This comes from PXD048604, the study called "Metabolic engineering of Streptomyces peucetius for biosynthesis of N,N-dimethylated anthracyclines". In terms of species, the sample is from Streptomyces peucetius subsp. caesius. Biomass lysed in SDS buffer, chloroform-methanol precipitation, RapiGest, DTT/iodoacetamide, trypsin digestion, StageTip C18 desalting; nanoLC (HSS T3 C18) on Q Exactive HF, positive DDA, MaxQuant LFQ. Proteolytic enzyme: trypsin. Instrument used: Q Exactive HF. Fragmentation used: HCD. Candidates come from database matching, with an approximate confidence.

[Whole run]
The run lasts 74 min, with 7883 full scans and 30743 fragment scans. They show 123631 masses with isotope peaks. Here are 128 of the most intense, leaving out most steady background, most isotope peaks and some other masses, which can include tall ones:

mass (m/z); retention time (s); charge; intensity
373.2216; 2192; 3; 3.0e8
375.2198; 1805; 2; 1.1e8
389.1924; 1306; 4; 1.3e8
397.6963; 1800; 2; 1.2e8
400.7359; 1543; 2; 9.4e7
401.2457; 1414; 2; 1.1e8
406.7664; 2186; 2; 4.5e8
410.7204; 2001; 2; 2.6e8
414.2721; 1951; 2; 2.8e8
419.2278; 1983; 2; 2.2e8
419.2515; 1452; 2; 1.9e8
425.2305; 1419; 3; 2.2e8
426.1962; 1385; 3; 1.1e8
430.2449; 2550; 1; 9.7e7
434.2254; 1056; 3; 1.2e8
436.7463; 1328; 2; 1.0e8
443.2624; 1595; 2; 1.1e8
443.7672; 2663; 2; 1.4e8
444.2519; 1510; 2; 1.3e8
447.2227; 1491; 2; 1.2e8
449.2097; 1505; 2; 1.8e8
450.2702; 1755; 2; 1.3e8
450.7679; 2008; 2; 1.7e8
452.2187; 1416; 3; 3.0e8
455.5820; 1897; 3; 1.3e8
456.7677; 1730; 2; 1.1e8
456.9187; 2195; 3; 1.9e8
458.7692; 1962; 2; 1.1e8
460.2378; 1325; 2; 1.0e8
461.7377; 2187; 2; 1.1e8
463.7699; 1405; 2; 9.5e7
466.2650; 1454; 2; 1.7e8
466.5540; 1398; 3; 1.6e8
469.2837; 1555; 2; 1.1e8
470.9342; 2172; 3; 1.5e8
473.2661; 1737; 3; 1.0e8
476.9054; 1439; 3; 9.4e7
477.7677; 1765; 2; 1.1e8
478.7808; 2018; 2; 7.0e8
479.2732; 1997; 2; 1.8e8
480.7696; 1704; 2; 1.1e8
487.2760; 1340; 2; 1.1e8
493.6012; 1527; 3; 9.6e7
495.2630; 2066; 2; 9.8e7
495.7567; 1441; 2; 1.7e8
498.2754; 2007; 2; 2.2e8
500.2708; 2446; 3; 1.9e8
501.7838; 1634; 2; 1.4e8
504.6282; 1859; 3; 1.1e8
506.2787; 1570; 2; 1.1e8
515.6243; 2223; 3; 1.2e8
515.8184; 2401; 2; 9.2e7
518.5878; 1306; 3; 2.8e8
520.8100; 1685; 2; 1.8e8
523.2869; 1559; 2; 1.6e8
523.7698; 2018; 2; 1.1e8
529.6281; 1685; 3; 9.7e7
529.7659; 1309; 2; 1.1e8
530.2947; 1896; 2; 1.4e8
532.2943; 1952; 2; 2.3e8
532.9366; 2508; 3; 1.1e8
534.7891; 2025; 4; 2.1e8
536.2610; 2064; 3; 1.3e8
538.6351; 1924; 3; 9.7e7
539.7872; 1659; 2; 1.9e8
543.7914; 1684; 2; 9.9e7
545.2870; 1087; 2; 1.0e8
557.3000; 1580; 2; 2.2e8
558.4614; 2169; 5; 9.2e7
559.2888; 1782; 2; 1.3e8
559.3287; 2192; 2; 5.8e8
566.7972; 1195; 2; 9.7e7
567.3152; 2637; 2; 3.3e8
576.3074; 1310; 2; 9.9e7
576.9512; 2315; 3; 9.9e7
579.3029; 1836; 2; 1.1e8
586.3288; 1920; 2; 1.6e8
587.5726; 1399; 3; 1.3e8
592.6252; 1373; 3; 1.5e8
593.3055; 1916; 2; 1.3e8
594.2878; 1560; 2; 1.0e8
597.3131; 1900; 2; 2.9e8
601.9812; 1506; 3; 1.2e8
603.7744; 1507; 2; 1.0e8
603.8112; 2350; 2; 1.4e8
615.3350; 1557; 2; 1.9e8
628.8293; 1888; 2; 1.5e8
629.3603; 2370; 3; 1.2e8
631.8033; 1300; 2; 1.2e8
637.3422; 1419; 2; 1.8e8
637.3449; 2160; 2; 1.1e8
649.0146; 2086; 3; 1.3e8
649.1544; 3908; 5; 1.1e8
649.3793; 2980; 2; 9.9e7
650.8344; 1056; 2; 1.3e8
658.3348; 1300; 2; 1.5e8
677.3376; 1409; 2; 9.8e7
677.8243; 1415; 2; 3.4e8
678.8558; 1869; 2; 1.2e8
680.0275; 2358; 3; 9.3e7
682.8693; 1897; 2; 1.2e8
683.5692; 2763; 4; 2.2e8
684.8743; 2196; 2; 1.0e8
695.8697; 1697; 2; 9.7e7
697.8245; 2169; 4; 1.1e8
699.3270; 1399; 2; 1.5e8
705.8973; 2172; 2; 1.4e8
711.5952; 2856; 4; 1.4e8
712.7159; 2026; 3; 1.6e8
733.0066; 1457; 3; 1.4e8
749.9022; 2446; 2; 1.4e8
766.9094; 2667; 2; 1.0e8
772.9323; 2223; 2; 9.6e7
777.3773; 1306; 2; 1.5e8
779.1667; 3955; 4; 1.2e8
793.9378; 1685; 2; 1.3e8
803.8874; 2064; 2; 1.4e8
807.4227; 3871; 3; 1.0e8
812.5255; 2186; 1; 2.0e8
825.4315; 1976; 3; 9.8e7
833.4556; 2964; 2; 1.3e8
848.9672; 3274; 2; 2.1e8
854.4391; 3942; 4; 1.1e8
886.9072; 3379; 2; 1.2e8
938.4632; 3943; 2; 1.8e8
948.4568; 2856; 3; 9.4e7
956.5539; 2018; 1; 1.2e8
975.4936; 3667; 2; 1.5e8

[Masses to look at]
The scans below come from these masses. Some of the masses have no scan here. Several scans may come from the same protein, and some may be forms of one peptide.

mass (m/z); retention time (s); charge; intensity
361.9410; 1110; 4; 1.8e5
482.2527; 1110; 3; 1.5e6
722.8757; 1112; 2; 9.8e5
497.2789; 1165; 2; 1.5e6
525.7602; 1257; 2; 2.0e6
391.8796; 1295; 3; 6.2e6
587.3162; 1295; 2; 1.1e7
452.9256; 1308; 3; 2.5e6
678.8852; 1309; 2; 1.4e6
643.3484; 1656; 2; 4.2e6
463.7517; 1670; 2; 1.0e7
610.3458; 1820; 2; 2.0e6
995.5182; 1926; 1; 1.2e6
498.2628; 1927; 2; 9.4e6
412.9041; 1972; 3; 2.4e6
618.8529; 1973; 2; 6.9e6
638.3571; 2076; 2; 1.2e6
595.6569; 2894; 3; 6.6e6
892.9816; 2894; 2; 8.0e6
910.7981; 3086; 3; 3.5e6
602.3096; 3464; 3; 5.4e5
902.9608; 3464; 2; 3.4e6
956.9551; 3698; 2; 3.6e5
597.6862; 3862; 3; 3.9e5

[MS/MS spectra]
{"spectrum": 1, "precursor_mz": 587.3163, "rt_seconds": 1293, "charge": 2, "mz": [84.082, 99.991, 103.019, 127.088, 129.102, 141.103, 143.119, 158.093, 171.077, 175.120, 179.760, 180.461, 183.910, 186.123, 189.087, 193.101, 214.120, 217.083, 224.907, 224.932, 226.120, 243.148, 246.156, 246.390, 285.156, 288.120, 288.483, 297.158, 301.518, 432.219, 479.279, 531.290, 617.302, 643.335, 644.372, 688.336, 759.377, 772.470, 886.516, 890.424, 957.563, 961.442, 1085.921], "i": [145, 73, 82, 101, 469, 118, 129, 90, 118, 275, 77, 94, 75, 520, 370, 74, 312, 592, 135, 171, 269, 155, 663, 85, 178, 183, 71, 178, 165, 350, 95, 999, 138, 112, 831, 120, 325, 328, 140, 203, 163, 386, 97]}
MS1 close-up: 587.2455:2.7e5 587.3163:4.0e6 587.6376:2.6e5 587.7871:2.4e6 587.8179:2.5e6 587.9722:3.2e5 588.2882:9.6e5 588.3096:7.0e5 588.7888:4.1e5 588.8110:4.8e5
Fragment annotation:
ion	m/z
y5	531.29
y6	644.37
y2	246.16
b2	217.08
a2	189.09
y4	432.22
y7	772.47
y1	175.12
b3	288.12
y9	957.56
internal NK	243.15
immonium K-NH3	84.08
y8	886.52
b6	643.34
y9 2+	479.28
y1-NH3	158.09
Proposed peptide: SEANKIVGEAR, probability 0.99
Protein: Cell wall synthesis protein Wag31 (OGH68_09060, A0ABY6I4E7)

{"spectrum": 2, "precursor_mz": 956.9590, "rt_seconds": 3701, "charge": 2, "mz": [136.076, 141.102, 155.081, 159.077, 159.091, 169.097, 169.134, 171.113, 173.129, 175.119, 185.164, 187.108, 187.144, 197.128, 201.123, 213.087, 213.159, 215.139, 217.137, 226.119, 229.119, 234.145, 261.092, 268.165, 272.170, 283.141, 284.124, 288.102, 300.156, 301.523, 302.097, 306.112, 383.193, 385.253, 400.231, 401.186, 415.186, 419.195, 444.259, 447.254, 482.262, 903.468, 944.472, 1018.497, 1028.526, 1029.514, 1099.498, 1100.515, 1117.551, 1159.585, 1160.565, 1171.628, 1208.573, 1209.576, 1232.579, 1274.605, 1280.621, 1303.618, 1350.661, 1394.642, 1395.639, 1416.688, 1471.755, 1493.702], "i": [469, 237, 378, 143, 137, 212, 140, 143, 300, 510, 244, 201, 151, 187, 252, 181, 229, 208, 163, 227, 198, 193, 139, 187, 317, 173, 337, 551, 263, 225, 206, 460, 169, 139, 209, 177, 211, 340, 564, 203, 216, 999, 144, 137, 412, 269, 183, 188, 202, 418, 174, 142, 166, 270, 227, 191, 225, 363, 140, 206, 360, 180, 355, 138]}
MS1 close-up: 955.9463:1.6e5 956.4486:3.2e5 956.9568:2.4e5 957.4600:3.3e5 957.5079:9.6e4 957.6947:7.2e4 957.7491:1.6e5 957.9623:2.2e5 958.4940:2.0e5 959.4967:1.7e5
Fragment annotation: nothing assigned
Proposed peptide: no reliable match

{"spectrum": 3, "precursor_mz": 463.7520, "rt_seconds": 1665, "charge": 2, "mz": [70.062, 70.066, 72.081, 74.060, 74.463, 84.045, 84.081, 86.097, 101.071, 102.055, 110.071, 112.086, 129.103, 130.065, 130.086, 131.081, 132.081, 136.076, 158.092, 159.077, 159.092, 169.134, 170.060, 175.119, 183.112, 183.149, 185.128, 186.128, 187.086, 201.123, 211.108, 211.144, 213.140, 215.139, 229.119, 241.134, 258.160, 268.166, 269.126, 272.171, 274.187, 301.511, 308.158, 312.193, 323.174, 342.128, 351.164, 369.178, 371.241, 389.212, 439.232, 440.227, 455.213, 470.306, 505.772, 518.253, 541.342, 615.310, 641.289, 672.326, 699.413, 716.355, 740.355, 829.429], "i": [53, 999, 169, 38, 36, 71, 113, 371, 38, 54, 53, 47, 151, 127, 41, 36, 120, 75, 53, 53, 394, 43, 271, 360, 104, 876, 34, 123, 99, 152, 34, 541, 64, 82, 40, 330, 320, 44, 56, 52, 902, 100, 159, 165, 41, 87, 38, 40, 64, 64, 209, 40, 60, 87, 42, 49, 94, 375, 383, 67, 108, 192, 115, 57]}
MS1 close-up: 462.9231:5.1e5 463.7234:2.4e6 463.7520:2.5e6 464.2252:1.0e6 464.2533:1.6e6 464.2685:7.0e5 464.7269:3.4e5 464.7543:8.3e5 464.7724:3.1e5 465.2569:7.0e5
Fragment annotation:
ion	m/z
immonium P	70.07
y2	274.19
a2	183.15
b2	211.14
y5	615.31
immonium L/I	86.10
y1	175.12
y6	716.36
immonium V	72.08
b3	312.19
y5 2+	308.16
internal PED	342.13
internal LT	215.14
immonium E-H2O	84.05
y3	389.21
y7	829.43
immonium E	102.06
y1-NH3	158.09
y4	518.25
immonium R-NH3	112.09
immonium T	74.06
Proposed peptide: PLTPEDVR, probability 0.99
Protein: Cell wall synthesis protein Wag31 (OGH68_09060, A0ABY6I4E7)

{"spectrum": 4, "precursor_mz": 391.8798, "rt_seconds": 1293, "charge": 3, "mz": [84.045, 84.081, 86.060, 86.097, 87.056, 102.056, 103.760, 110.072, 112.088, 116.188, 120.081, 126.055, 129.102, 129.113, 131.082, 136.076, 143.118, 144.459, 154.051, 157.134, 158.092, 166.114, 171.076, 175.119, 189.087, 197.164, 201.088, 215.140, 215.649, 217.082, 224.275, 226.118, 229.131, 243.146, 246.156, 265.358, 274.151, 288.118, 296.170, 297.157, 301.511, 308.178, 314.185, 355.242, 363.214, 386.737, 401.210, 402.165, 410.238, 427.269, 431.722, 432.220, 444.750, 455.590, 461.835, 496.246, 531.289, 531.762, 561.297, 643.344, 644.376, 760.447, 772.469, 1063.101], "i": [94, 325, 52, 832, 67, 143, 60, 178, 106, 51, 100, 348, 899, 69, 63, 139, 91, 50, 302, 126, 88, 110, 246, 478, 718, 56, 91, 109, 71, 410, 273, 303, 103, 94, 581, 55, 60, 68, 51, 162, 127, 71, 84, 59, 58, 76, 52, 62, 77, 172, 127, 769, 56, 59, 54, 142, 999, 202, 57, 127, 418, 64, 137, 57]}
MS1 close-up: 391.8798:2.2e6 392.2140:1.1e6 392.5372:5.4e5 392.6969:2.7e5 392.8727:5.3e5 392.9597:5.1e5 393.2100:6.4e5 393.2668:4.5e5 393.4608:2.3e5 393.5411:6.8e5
Same neutral mass as scan 1, at another charge and at about the same time. The peaks in common include that scan's b3, b6, y1, y2, y4, y5, y6 and y7.
Fragment annotation:
ion	m/z
y5	531.29
immonium L/I	86.10
y4	432.22
a2	189.09
y2	246.16
y1	175.12
y6	644.38
b2	217.08
immonium K-NH3	84.08
internal ANKI	427.27
immonium E	102.06
y7	772.47
b6	643.34
immonium R-NH3	112.09
y2-NH3	229.13
internal NK	243.15
immonium E-H2O	84.05
internal EA	201.09
y1-NH3	158.09
internal ANK	314.19
y7 2+	386.74
immonium R	129.11
b3	288.12
immonium N	87.06
b4	402.17
Proposed peptide: SEANKIVGEAR, probability 0.99
Protein: Cell wall synthesis protein Wag31 (OGH68_09060, A0ABY6I4E7)

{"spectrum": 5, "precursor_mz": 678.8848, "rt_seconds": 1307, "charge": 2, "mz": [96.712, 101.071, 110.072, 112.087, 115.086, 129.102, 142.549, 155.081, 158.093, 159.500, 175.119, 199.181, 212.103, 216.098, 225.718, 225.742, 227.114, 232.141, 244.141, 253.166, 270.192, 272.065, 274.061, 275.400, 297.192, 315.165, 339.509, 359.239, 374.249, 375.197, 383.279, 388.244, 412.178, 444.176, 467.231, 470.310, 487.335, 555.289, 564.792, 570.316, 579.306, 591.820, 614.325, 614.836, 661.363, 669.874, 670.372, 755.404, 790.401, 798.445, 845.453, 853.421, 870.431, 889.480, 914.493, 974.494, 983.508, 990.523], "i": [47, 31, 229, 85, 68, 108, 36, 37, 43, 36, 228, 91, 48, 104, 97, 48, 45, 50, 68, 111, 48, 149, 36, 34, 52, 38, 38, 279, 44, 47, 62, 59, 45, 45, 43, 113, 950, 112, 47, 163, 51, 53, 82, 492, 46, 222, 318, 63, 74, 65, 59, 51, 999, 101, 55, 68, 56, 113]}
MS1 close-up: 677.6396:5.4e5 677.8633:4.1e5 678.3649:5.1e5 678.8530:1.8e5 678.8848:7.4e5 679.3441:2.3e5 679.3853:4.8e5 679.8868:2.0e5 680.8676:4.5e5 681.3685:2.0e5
Fragment annotation:
ion	m/z
b7	870.43
y4	487.34
p-NH3 2+	670.37
p-H2O 2+	669.87
b9 2+	570.32
y4-NH3	470.31
y1-H2O	129.10
a2	199.18
immonium R-NH3	112.09
y8	974.49
b6	755.40
b3	383.28
y7	845.45
b8	983.51
b7-NH3	853.42
internal LR	270.19
y3	374.25
Proposed peptide: LLRENEDLRAK, probability 0.99
Protein: Cell wall synthesis protein Wag31 (OGH68_09060, A0ABY6I4E7)

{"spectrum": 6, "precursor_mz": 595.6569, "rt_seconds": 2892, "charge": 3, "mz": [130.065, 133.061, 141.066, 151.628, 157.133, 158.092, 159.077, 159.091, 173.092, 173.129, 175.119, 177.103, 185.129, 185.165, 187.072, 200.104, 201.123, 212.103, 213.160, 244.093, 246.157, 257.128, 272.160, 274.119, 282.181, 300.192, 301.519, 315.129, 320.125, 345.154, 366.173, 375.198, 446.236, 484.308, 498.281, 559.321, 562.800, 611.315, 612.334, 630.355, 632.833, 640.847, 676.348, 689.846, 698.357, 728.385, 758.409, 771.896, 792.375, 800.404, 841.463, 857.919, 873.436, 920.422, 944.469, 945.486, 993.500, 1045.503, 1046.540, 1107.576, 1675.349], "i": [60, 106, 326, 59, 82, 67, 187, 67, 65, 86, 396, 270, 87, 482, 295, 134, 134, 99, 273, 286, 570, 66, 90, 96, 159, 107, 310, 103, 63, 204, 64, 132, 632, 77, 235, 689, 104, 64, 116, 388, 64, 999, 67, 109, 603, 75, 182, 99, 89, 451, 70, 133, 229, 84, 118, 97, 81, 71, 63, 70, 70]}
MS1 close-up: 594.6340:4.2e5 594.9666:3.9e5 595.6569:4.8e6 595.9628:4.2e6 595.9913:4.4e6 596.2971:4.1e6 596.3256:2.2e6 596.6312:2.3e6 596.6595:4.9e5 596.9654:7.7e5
Fragment annotation:
ion	m/z
y5	559.32
y4	446.24
y2	246.16
a2	185.17
y1	175.12
y6	630.36
internal AD	187.07
internal DQ	244.09
b2	213.16
y8	873.44
internal AD-CO	159.08
y7	758.41
b3-H2O	282.18
internal LS	201.12
internal AQ	200.10
y3	375.20
y9	944.47
y6-H2O	612.33
b3	300.19
internal ADQ	315.13
internal SLA	272.16
internal LA	185.13
internal LS-CO	173.13
internal LA-CO	157.13
b5	484.31
b8	841.46
y1-NH3	158.09
internal TA	173.09
Proposed peptide: VLSLAQQTADQAIAEAR, probability 0.99
Protein: Cell wall synthesis protein Wag31 (OGH68_09060, A0ABY6I4E7)

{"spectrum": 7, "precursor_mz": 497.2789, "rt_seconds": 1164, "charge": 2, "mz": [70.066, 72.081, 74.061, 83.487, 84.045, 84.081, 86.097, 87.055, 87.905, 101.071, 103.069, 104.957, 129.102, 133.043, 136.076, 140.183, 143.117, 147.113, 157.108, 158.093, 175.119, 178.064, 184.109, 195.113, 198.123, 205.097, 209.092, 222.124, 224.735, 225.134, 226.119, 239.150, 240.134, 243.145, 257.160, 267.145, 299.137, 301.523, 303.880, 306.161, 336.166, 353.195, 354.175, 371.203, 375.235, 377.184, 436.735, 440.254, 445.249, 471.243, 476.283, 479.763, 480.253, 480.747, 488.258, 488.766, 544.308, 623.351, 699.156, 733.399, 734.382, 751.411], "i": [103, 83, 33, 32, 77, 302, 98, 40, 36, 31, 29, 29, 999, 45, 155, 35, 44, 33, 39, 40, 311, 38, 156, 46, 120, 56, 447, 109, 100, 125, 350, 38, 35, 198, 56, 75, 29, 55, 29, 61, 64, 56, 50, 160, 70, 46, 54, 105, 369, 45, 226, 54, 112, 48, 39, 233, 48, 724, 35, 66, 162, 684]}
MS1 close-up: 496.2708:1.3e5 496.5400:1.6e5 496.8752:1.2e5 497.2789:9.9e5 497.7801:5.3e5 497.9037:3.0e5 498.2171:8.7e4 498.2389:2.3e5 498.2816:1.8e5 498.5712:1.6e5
Fragment annotation:
ion	m/z
y5	623.35
y6	751.41
b2-NH3	226.12
y1	175.12
immonium K-NH3	84.08
p-NH3 2+	488.77
y4	476.28
b2	243.15
y6-NH3	734.38
b3	371.20
b2-H2O	225.13
y7 2+	440.25
immonium V	72.08
immonium Q-NH3	84.05
y3	375.24
y6-H2O	733.40
b3-H2O	353.20
y2-NH3	257.16
b3-NH3	354.18
internal QFT	377.18
y1-NH3	158.09
a1	87.06
y1-H2O	157.11
immonium T	74.06
immonium Q	101.07
Proposed peptide: NKQFTTVR, probability 0.99
Protein: Cell wall synthesis protein Wag31 (OGH68_09060, A0ABY6I4E7)

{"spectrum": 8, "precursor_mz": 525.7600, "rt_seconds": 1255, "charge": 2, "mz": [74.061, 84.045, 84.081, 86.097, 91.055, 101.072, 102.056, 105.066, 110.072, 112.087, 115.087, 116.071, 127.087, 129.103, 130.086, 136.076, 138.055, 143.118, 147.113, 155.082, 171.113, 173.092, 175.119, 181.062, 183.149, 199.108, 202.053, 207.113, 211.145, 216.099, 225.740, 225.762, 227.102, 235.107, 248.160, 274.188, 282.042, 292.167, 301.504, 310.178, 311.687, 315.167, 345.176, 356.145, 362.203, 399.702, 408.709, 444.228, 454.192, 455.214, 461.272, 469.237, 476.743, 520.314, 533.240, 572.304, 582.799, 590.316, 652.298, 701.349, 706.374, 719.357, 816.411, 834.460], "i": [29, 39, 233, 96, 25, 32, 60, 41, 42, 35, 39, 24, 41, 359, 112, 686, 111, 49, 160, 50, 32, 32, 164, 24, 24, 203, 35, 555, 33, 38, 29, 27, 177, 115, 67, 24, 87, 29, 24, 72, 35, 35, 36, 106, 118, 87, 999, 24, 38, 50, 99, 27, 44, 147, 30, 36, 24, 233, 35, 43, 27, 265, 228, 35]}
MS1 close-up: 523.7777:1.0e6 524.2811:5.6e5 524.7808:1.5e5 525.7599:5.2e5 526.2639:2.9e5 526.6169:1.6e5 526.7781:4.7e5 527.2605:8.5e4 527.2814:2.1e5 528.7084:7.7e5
Fragment annotation:
ion	m/z
y7 2+	408.71
immonium Y	136.08
a2	207.11
y1-H2O	129.10
y6	719.36
immonium K-NH3	84.08
y5	590.32
y7	816.41
internal PE-CO	199.11
internal PE	227.10
y1	147.11
y3	362.20
b2	235.11
y1-NH3	130.09
internal PEE	356.15
y4	461.27
y7-H2O 2+	399.70
y2	248.16
immonium E	102.06
internal PEEV	455.21
y6-H2O	701.35
immonium E-H2O	84.05
internal NT	216.10
y3-NH3	345.18
y5-H2O	572.30
internal VNT	315.17
immonium T	74.06
y8 2+	444.23
Proposed peptide: YAPEEVNTK, probability 0.99
Protein: DNA ligase (ligA, A0ABY6IFE1)

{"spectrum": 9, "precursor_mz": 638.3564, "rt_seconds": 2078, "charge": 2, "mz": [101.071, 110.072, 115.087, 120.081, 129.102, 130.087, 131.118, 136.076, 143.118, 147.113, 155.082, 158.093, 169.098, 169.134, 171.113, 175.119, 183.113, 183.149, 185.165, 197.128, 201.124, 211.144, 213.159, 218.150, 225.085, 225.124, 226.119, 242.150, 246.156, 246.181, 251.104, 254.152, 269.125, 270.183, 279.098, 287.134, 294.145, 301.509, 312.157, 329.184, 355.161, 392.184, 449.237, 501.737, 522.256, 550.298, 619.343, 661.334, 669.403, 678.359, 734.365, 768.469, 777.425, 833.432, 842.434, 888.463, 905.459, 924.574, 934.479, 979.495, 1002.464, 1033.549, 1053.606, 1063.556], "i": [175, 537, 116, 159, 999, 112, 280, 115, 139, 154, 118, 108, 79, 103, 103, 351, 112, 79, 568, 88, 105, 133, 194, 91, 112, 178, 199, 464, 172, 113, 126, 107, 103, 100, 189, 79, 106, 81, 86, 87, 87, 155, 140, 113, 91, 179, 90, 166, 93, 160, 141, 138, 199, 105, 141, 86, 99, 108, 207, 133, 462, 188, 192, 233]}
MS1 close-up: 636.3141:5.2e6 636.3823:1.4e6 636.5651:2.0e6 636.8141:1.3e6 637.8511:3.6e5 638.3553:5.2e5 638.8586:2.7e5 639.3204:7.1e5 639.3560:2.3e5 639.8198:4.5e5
Fragment annotation:
ion	m/z
y1-H2O	129.10
a2	185.17
y10	1063.56
y7	777.43
b2	213.16
y5	550.30
immonium Q	101.07
y6-NH3	661.33
y6	678.36
immonium F	120.08
y1	147.11
y1-NH3	130.09
y2-NH3	201.12
internal GTQ-H2O	269.13
b3	270.18
y2	218.15
y3-NH3	329.18
y8-NH3	888.46
internal GTQ	287.13
Proposed peptide: VLGTQVQGFQAK, probability 0.99
Protein: LytR C-terminal domain-containing protein (OGH68_17685, A0ABY6I8E5)

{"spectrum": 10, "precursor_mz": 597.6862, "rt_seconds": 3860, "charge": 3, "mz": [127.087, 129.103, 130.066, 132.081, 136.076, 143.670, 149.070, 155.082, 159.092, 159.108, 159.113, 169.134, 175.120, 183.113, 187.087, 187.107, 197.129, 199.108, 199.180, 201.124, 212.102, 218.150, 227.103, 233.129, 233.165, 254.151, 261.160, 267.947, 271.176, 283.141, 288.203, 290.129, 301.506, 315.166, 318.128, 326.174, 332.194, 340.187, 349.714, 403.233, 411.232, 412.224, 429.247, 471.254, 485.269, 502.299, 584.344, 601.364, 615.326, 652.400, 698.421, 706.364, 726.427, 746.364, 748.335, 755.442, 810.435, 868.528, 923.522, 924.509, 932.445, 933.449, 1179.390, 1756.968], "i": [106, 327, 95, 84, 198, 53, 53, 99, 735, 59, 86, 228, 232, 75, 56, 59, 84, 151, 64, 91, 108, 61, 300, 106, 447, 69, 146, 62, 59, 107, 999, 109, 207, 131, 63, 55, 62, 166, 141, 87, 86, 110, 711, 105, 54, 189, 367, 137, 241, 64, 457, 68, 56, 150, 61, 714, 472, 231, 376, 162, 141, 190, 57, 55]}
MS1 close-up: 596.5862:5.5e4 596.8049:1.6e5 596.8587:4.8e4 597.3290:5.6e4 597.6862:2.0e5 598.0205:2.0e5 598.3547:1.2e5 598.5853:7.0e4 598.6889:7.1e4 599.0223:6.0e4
Fragment annotation:
ion	m/z
y2	288.20
y7	755.44
b8	810.44
y6	698.42
b9	923.52
b6	584.34
internal PE	227.10
y1	175.12
y8	868.53
internal PV-CO	169.13
y4	502.30
internal IPE	340.19
internal PE-CO	199.11
y6 2+	349.71
y5	601.36
internal GP-CO	127.09
b5	471.25
internal GP	155.08
y3	403.23
internal PV	197.13
b2-NH3	183.11
internal GPV	254.15
b7-H2O 2+	332.19
y2-NH3	271.18
y4-NH3	485.27
Proposed peptide: KAGDVIPEILGPVVDLR, probability 0.99
Protein: DNA ligase (ligA, A0ABY6IFE1)

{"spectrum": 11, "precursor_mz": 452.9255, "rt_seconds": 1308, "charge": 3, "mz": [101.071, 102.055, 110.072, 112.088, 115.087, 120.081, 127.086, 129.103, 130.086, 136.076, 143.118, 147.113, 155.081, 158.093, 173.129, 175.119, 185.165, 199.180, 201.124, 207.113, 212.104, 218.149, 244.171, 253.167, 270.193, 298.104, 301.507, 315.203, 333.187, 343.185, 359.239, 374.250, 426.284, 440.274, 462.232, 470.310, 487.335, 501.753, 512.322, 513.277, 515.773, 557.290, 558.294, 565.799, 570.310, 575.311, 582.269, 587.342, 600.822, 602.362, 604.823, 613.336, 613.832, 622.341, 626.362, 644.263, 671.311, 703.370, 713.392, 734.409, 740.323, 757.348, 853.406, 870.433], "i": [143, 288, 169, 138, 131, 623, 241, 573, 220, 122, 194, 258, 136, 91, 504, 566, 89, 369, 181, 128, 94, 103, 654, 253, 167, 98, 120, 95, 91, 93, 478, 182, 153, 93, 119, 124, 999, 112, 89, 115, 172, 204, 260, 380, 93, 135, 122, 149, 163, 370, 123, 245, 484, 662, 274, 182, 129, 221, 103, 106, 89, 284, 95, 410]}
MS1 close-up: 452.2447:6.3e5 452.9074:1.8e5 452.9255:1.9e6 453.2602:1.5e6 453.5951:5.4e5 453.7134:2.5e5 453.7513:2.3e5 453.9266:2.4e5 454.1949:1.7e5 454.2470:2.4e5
Same neutral mass as scan 5, in a different charge state and at about the same time. Recurring here: scan 5's b7, b9 2+, y3 and y4.
Fragment annotation:
ion	m/z
y4	487.34
y10 2+	622.34
y4 2+	244.17
y1-H2O	129.10
y10-NH3 2+	613.83
b7	870.43
y9 2+	565.80
y5	602.36
a2	199.18
immonium E	102.06
b5	626.36
y1	147.11
y10-H2O 2+	613.34
y1-NH3	130.09
y9-NH3 2+	557.29
y3	374.25
y2-NH3	201.12
internal LR	270.19
immonium R-NH3	112.09
y4-NH3	470.31
internal LREN	513.28
y6-H2O	713.39
y2	218.15
b7-NH3	853.41
b9 2+	570.31
b4	512.32
Proposed peptide: LLRENEDLRAK, probability 0.99
Protein: Cell wall synthesis protein Wag31 (OGH68_09060, A0ABY6I4E7)

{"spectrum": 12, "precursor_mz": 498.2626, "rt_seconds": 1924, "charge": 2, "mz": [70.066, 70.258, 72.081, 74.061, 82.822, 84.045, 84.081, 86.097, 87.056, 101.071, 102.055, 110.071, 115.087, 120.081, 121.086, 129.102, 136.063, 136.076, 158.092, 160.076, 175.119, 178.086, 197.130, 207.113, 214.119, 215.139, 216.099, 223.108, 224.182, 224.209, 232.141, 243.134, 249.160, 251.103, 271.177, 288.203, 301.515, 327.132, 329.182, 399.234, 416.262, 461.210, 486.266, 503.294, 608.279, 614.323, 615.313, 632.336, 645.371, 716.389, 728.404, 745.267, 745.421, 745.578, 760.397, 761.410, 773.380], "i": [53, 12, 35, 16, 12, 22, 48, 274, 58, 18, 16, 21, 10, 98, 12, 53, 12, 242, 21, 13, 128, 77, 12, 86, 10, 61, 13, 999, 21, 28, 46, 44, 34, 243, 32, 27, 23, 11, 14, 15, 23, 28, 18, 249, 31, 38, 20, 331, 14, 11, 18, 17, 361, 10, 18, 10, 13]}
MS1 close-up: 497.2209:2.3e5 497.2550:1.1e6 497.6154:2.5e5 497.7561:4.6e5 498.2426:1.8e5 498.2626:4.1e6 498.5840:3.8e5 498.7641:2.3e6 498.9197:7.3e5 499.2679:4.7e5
Fragment annotation:
ion	m/z
a2	223.11
y6	745.42
y5	632.34
immonium L/I	86.10
y4	503.29
b2	251.10
immonium Y	136.08
y1	175.12
internal LE-CO	215.14
internal LE	243.13
y5-H2O	614.32
y2-NH3	271.18
y2	288.20
y3	416.26
immonium E-H2O	84.05
y1-NH3	158.09
y5-NH3	615.31
immonium Q	101.07
y4-NH3	486.27
immonium E	102.06
y3-NH3	399.23
internal SQL	329.18
internal SQ	216.10
Proposed peptide: SYLESQLR, probability 0.99
Protein: Cell wall synthesis protein Wag31 (OGH68_09060, A0ABY6I4E7)

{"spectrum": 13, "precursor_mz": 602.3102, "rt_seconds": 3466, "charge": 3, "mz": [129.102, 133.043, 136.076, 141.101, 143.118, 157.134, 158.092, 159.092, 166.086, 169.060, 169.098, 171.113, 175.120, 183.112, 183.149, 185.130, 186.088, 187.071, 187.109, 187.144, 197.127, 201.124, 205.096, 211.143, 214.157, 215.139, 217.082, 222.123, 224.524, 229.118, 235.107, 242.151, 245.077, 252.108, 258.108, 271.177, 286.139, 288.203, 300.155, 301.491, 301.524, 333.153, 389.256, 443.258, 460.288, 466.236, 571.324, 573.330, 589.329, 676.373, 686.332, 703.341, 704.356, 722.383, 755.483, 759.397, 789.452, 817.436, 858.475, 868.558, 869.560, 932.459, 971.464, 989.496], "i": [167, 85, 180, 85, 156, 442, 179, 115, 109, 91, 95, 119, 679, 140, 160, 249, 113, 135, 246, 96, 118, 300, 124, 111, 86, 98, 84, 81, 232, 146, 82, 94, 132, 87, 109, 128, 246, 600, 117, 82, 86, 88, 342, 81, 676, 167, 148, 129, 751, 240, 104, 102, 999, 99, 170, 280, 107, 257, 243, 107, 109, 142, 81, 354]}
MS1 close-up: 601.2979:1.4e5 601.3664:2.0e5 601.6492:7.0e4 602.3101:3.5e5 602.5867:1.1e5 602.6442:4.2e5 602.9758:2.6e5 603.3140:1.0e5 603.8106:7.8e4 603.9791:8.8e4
Fragment annotation:
ion	m/z
y6	704.36
y5	589.33
y1	175.12
y4	460.29
y2	288.20
a2	157.13
y9	989.50
y3	389.26
internal DL-CO	201.12
y7	817.44
b2	185.13
internal LGD	286.14
y1-NH3	158.09
internal LG-CO	143.12
y5-H2O	571.32
internal DL	229.12
y8	932.46
internal GE	187.07
internal DE	245.08
y2-NH3	271.18
internal FG	205.10
internal LG	171.11
internal TL-H2O	197.13
internal GEL	300.16
internal GQ	186.09
b7	703.34
internal TL	215.14
internal TL-CO	187.14
internal GE-H2O	169.06
internal FGQ	333.15
internal DE-CO	217.08
y4-NH3	443.26
b10-NH3	971.46
Proposed peptide: ALFGQGELGDLDEATLR, probability 0.99

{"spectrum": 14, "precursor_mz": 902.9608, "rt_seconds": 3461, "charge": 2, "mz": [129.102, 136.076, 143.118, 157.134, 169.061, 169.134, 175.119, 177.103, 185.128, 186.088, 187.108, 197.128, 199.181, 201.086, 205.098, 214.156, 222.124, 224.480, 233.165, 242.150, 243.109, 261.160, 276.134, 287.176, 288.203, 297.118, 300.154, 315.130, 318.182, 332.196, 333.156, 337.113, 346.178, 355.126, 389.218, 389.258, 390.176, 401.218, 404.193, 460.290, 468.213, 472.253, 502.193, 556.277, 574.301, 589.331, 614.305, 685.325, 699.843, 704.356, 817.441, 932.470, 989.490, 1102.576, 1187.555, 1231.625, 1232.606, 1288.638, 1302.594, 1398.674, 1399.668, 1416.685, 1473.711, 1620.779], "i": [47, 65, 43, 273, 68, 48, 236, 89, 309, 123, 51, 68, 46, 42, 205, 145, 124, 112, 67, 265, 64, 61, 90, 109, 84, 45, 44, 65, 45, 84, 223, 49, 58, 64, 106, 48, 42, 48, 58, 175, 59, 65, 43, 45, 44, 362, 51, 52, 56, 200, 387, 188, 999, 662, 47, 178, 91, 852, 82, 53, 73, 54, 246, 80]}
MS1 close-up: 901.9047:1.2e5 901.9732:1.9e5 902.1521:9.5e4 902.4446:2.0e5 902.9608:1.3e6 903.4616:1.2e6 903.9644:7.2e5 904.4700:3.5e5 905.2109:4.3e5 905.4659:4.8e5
The same neutral mass as scan 13, at another charge and at about the same time. Shared peaks include that scan's y1, y2, y4, y5, y6, y7, y8 and y9.
Fragment annotation:
ion	m/z
y9	989.49
y12	1288.64
y10	1102.58
y7	817.44
y5	589.33
b2	185.13
a2	157.13
y14	1473.71
y1	175.12
internal FGQ	333.16
internal FG	205.10
y6	704.36
y8	932.47
y11	1231.63
y4	460.29
internal GQ	186.09
b4	389.22
internal FG-CO	177.10
y2	288.20
b3	332.20
y15	1620.78
y13-NH3	1399.67
internal LF-CO	233.17
internal QGE	315.13
internal GQG	243.11
internal LF	261.16
y13-H2O 2+	699.84
b7-H2O	685.33
internal LFG	318.18
internal QGE-H2O	297.12
b6	574.30
internal GEL	300.15
internal EA	201.09
internal FGQG	390.18
Proposed peptide: ALFGQGELGDLDEATLR, probability 0.99

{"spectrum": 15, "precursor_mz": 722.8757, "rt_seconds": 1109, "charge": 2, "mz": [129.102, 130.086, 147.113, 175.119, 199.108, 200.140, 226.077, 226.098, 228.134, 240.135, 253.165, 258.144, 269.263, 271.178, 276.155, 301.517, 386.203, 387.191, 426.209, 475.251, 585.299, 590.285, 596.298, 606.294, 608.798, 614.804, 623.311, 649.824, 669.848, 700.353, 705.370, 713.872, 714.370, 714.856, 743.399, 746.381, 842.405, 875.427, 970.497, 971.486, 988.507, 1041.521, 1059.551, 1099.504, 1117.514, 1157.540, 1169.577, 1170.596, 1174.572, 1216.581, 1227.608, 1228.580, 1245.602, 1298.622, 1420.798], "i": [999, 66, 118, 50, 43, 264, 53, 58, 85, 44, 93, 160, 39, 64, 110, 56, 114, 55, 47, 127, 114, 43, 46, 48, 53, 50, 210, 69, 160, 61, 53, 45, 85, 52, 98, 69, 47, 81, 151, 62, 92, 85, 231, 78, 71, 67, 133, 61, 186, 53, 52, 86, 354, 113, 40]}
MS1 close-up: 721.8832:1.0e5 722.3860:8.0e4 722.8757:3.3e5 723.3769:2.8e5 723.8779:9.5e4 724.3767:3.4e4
Fragment annotation:
ion	m/z
y1-H2O	129.10
y11	1245.60
b2	200.14
y9	1059.55
y11 2+	623.31
y10	1174.57
y2-H2O	258.14
b9	970.50
b11	1169.58
y4	475.25
y1	147.11
b11 2+	585.30
b4	386.20
b12	1298.62
y2	276.16
b3-H2O	253.17
y8	988.51
y11-NH3	1228.58
b10	1041.52
p-NH3 2+	714.37
y7	875.43
b12 2+	649.82
y6	746.38
y10-NH3	1157.54
y1-NH3	130.09
b3	271.18
y8-NH3	971.49
y3-NH3	387.19
y11-H2O	1227.61
y11-NH3 2+	614.80
p-H2O 2+	713.87
y5	590.29
Proposed peptide: AKADALERDAQEK, probability 0.99
Protein: Cell wall synthesis protein Wag31 (OGH68_09060, A0ABY6I4E7)

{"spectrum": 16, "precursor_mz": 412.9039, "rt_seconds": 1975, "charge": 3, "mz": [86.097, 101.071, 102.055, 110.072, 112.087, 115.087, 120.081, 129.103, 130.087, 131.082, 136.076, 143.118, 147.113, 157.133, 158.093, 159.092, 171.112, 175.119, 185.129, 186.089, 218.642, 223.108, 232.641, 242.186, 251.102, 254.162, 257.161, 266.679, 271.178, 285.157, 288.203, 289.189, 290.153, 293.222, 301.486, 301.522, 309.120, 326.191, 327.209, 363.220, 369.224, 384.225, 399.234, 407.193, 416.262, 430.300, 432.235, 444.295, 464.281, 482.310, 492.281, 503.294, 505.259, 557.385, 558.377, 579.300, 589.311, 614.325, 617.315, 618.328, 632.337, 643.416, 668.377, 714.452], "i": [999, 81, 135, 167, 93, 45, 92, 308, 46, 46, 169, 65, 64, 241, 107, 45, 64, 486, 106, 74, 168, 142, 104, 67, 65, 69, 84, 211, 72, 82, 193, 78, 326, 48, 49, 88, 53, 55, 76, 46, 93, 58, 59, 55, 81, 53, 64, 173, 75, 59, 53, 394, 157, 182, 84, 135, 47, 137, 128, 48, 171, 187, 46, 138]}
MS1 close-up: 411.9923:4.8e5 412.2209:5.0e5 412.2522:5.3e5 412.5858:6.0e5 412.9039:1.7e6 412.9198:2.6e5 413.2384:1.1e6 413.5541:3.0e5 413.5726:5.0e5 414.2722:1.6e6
Compared with scan 12, this peptide measures about 241.18 Da heavier. Recurring here: scan 12's y1, y2, y3, y4 and y5. Shifted by that mass: that scan's b2 to 492.28 (b4 here).
Fragment annotation:
ion	m/z
immonium L/I	86.10
y1	175.12
y4	503.29
y2	288.20
y5	632.34
immonium Y	136.08
y5-H2O	614.33
immonium E	102.06
y1-NH3	158.09
immonium R-NH3	112.09
immonium Q	101.07
y3	416.26
y2-NH3	271.18
b2	242.19
y3-NH3	399.23
b4	492.28
Proposed peptide: LKSYLESQLR, probability 0.99
Protein: Cell wall synthesis protein Wag31 (OGH68_09060, A0ABY6I4E7)

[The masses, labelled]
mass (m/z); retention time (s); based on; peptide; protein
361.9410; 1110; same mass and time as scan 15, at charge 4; AKADALERDAQEK; Cell wall synthesis protein Wag31 (A0ABY6I4E7)
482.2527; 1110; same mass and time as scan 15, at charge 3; AKADALERDAQEK; Cell wall synthesis protein Wag31 (A0ABY6I4E7)
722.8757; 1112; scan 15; AKADALERDAQEK; Cell wall synthesis protein Wag31 (A0ABY6I4E7)
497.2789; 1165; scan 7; NKQFTTVR; Cell wall synthesis protein Wag31 (A0ABY6I4E7)
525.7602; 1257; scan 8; YAPEEVNTK; ligA
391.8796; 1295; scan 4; SEANKIVGEAR; Cell wall synthesis protein Wag31 (A0ABY6I4E7)
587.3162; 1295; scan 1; SEANKIVGEAR; Cell wall synthesis protein Wag31 (A0ABY6I4E7)
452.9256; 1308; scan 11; LLRENEDLRAK; Cell wall synthesis protein Wag31 (A0ABY6I4E7)
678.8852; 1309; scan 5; LLRENEDLRAK; Cell wall synthesis protein Wag31 (A0ABY6I4E7)
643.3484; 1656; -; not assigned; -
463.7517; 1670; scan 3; PLTPEDVR; Cell wall synthesis protein Wag31 (A0ABY6I4E7)
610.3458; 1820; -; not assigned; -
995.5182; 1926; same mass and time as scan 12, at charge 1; SYLESQLR; Cell wall synthesis protein Wag31 (A0ABY6I4E7)
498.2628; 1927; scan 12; SYLESQLR; Cell wall synthesis protein Wag31 (A0ABY6I4E7)
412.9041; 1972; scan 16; LKSYLESQLR; Cell wall synthesis protein Wag31 (A0ABY6I4E7)
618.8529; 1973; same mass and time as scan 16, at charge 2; LKSYLESQLR; Cell wall synthesis protein Wag31 (A0ABY6I4E7)
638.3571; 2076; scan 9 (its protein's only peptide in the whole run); VLGTQVQGFQAK; LytR C-terminal domain-containing protein (A0ABY6I8E5) (rests on one peptide)
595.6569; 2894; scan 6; VLSLAQQTADQAIAEAR; Cell wall synthesis protein Wag31 (A0ABY6I4E7)
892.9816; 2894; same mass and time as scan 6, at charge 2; VLSLAQQTADQAIAEAR; Cell wall synthesis protein Wag31 (A0ABY6I4E7)
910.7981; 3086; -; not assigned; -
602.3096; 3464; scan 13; ALFGQGELGDLDEATLR; -
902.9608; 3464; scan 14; ALFGQGELGDLDEATLR; -
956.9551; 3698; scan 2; not assigned; -
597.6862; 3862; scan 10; KAGDVIPEILGPVVDLR; ligA

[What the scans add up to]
- Scans 1, 3, 4, 5, 6, 7, 11, 12, 15 and 16: 8 peptides of Cell wall synthesis protein Wag31 (OGH68_09060, A0ABY6I4E7). These scans cover residues 2-17, 41-51, 187-214, 226-238 and 271-280 of its 380 residues.
- Scans 8 and 10: 2 peptides of DNA ligase (ligA, A0ABY6IFE1). These scans cover residues 322-330 and 386-402 of its 726 residues.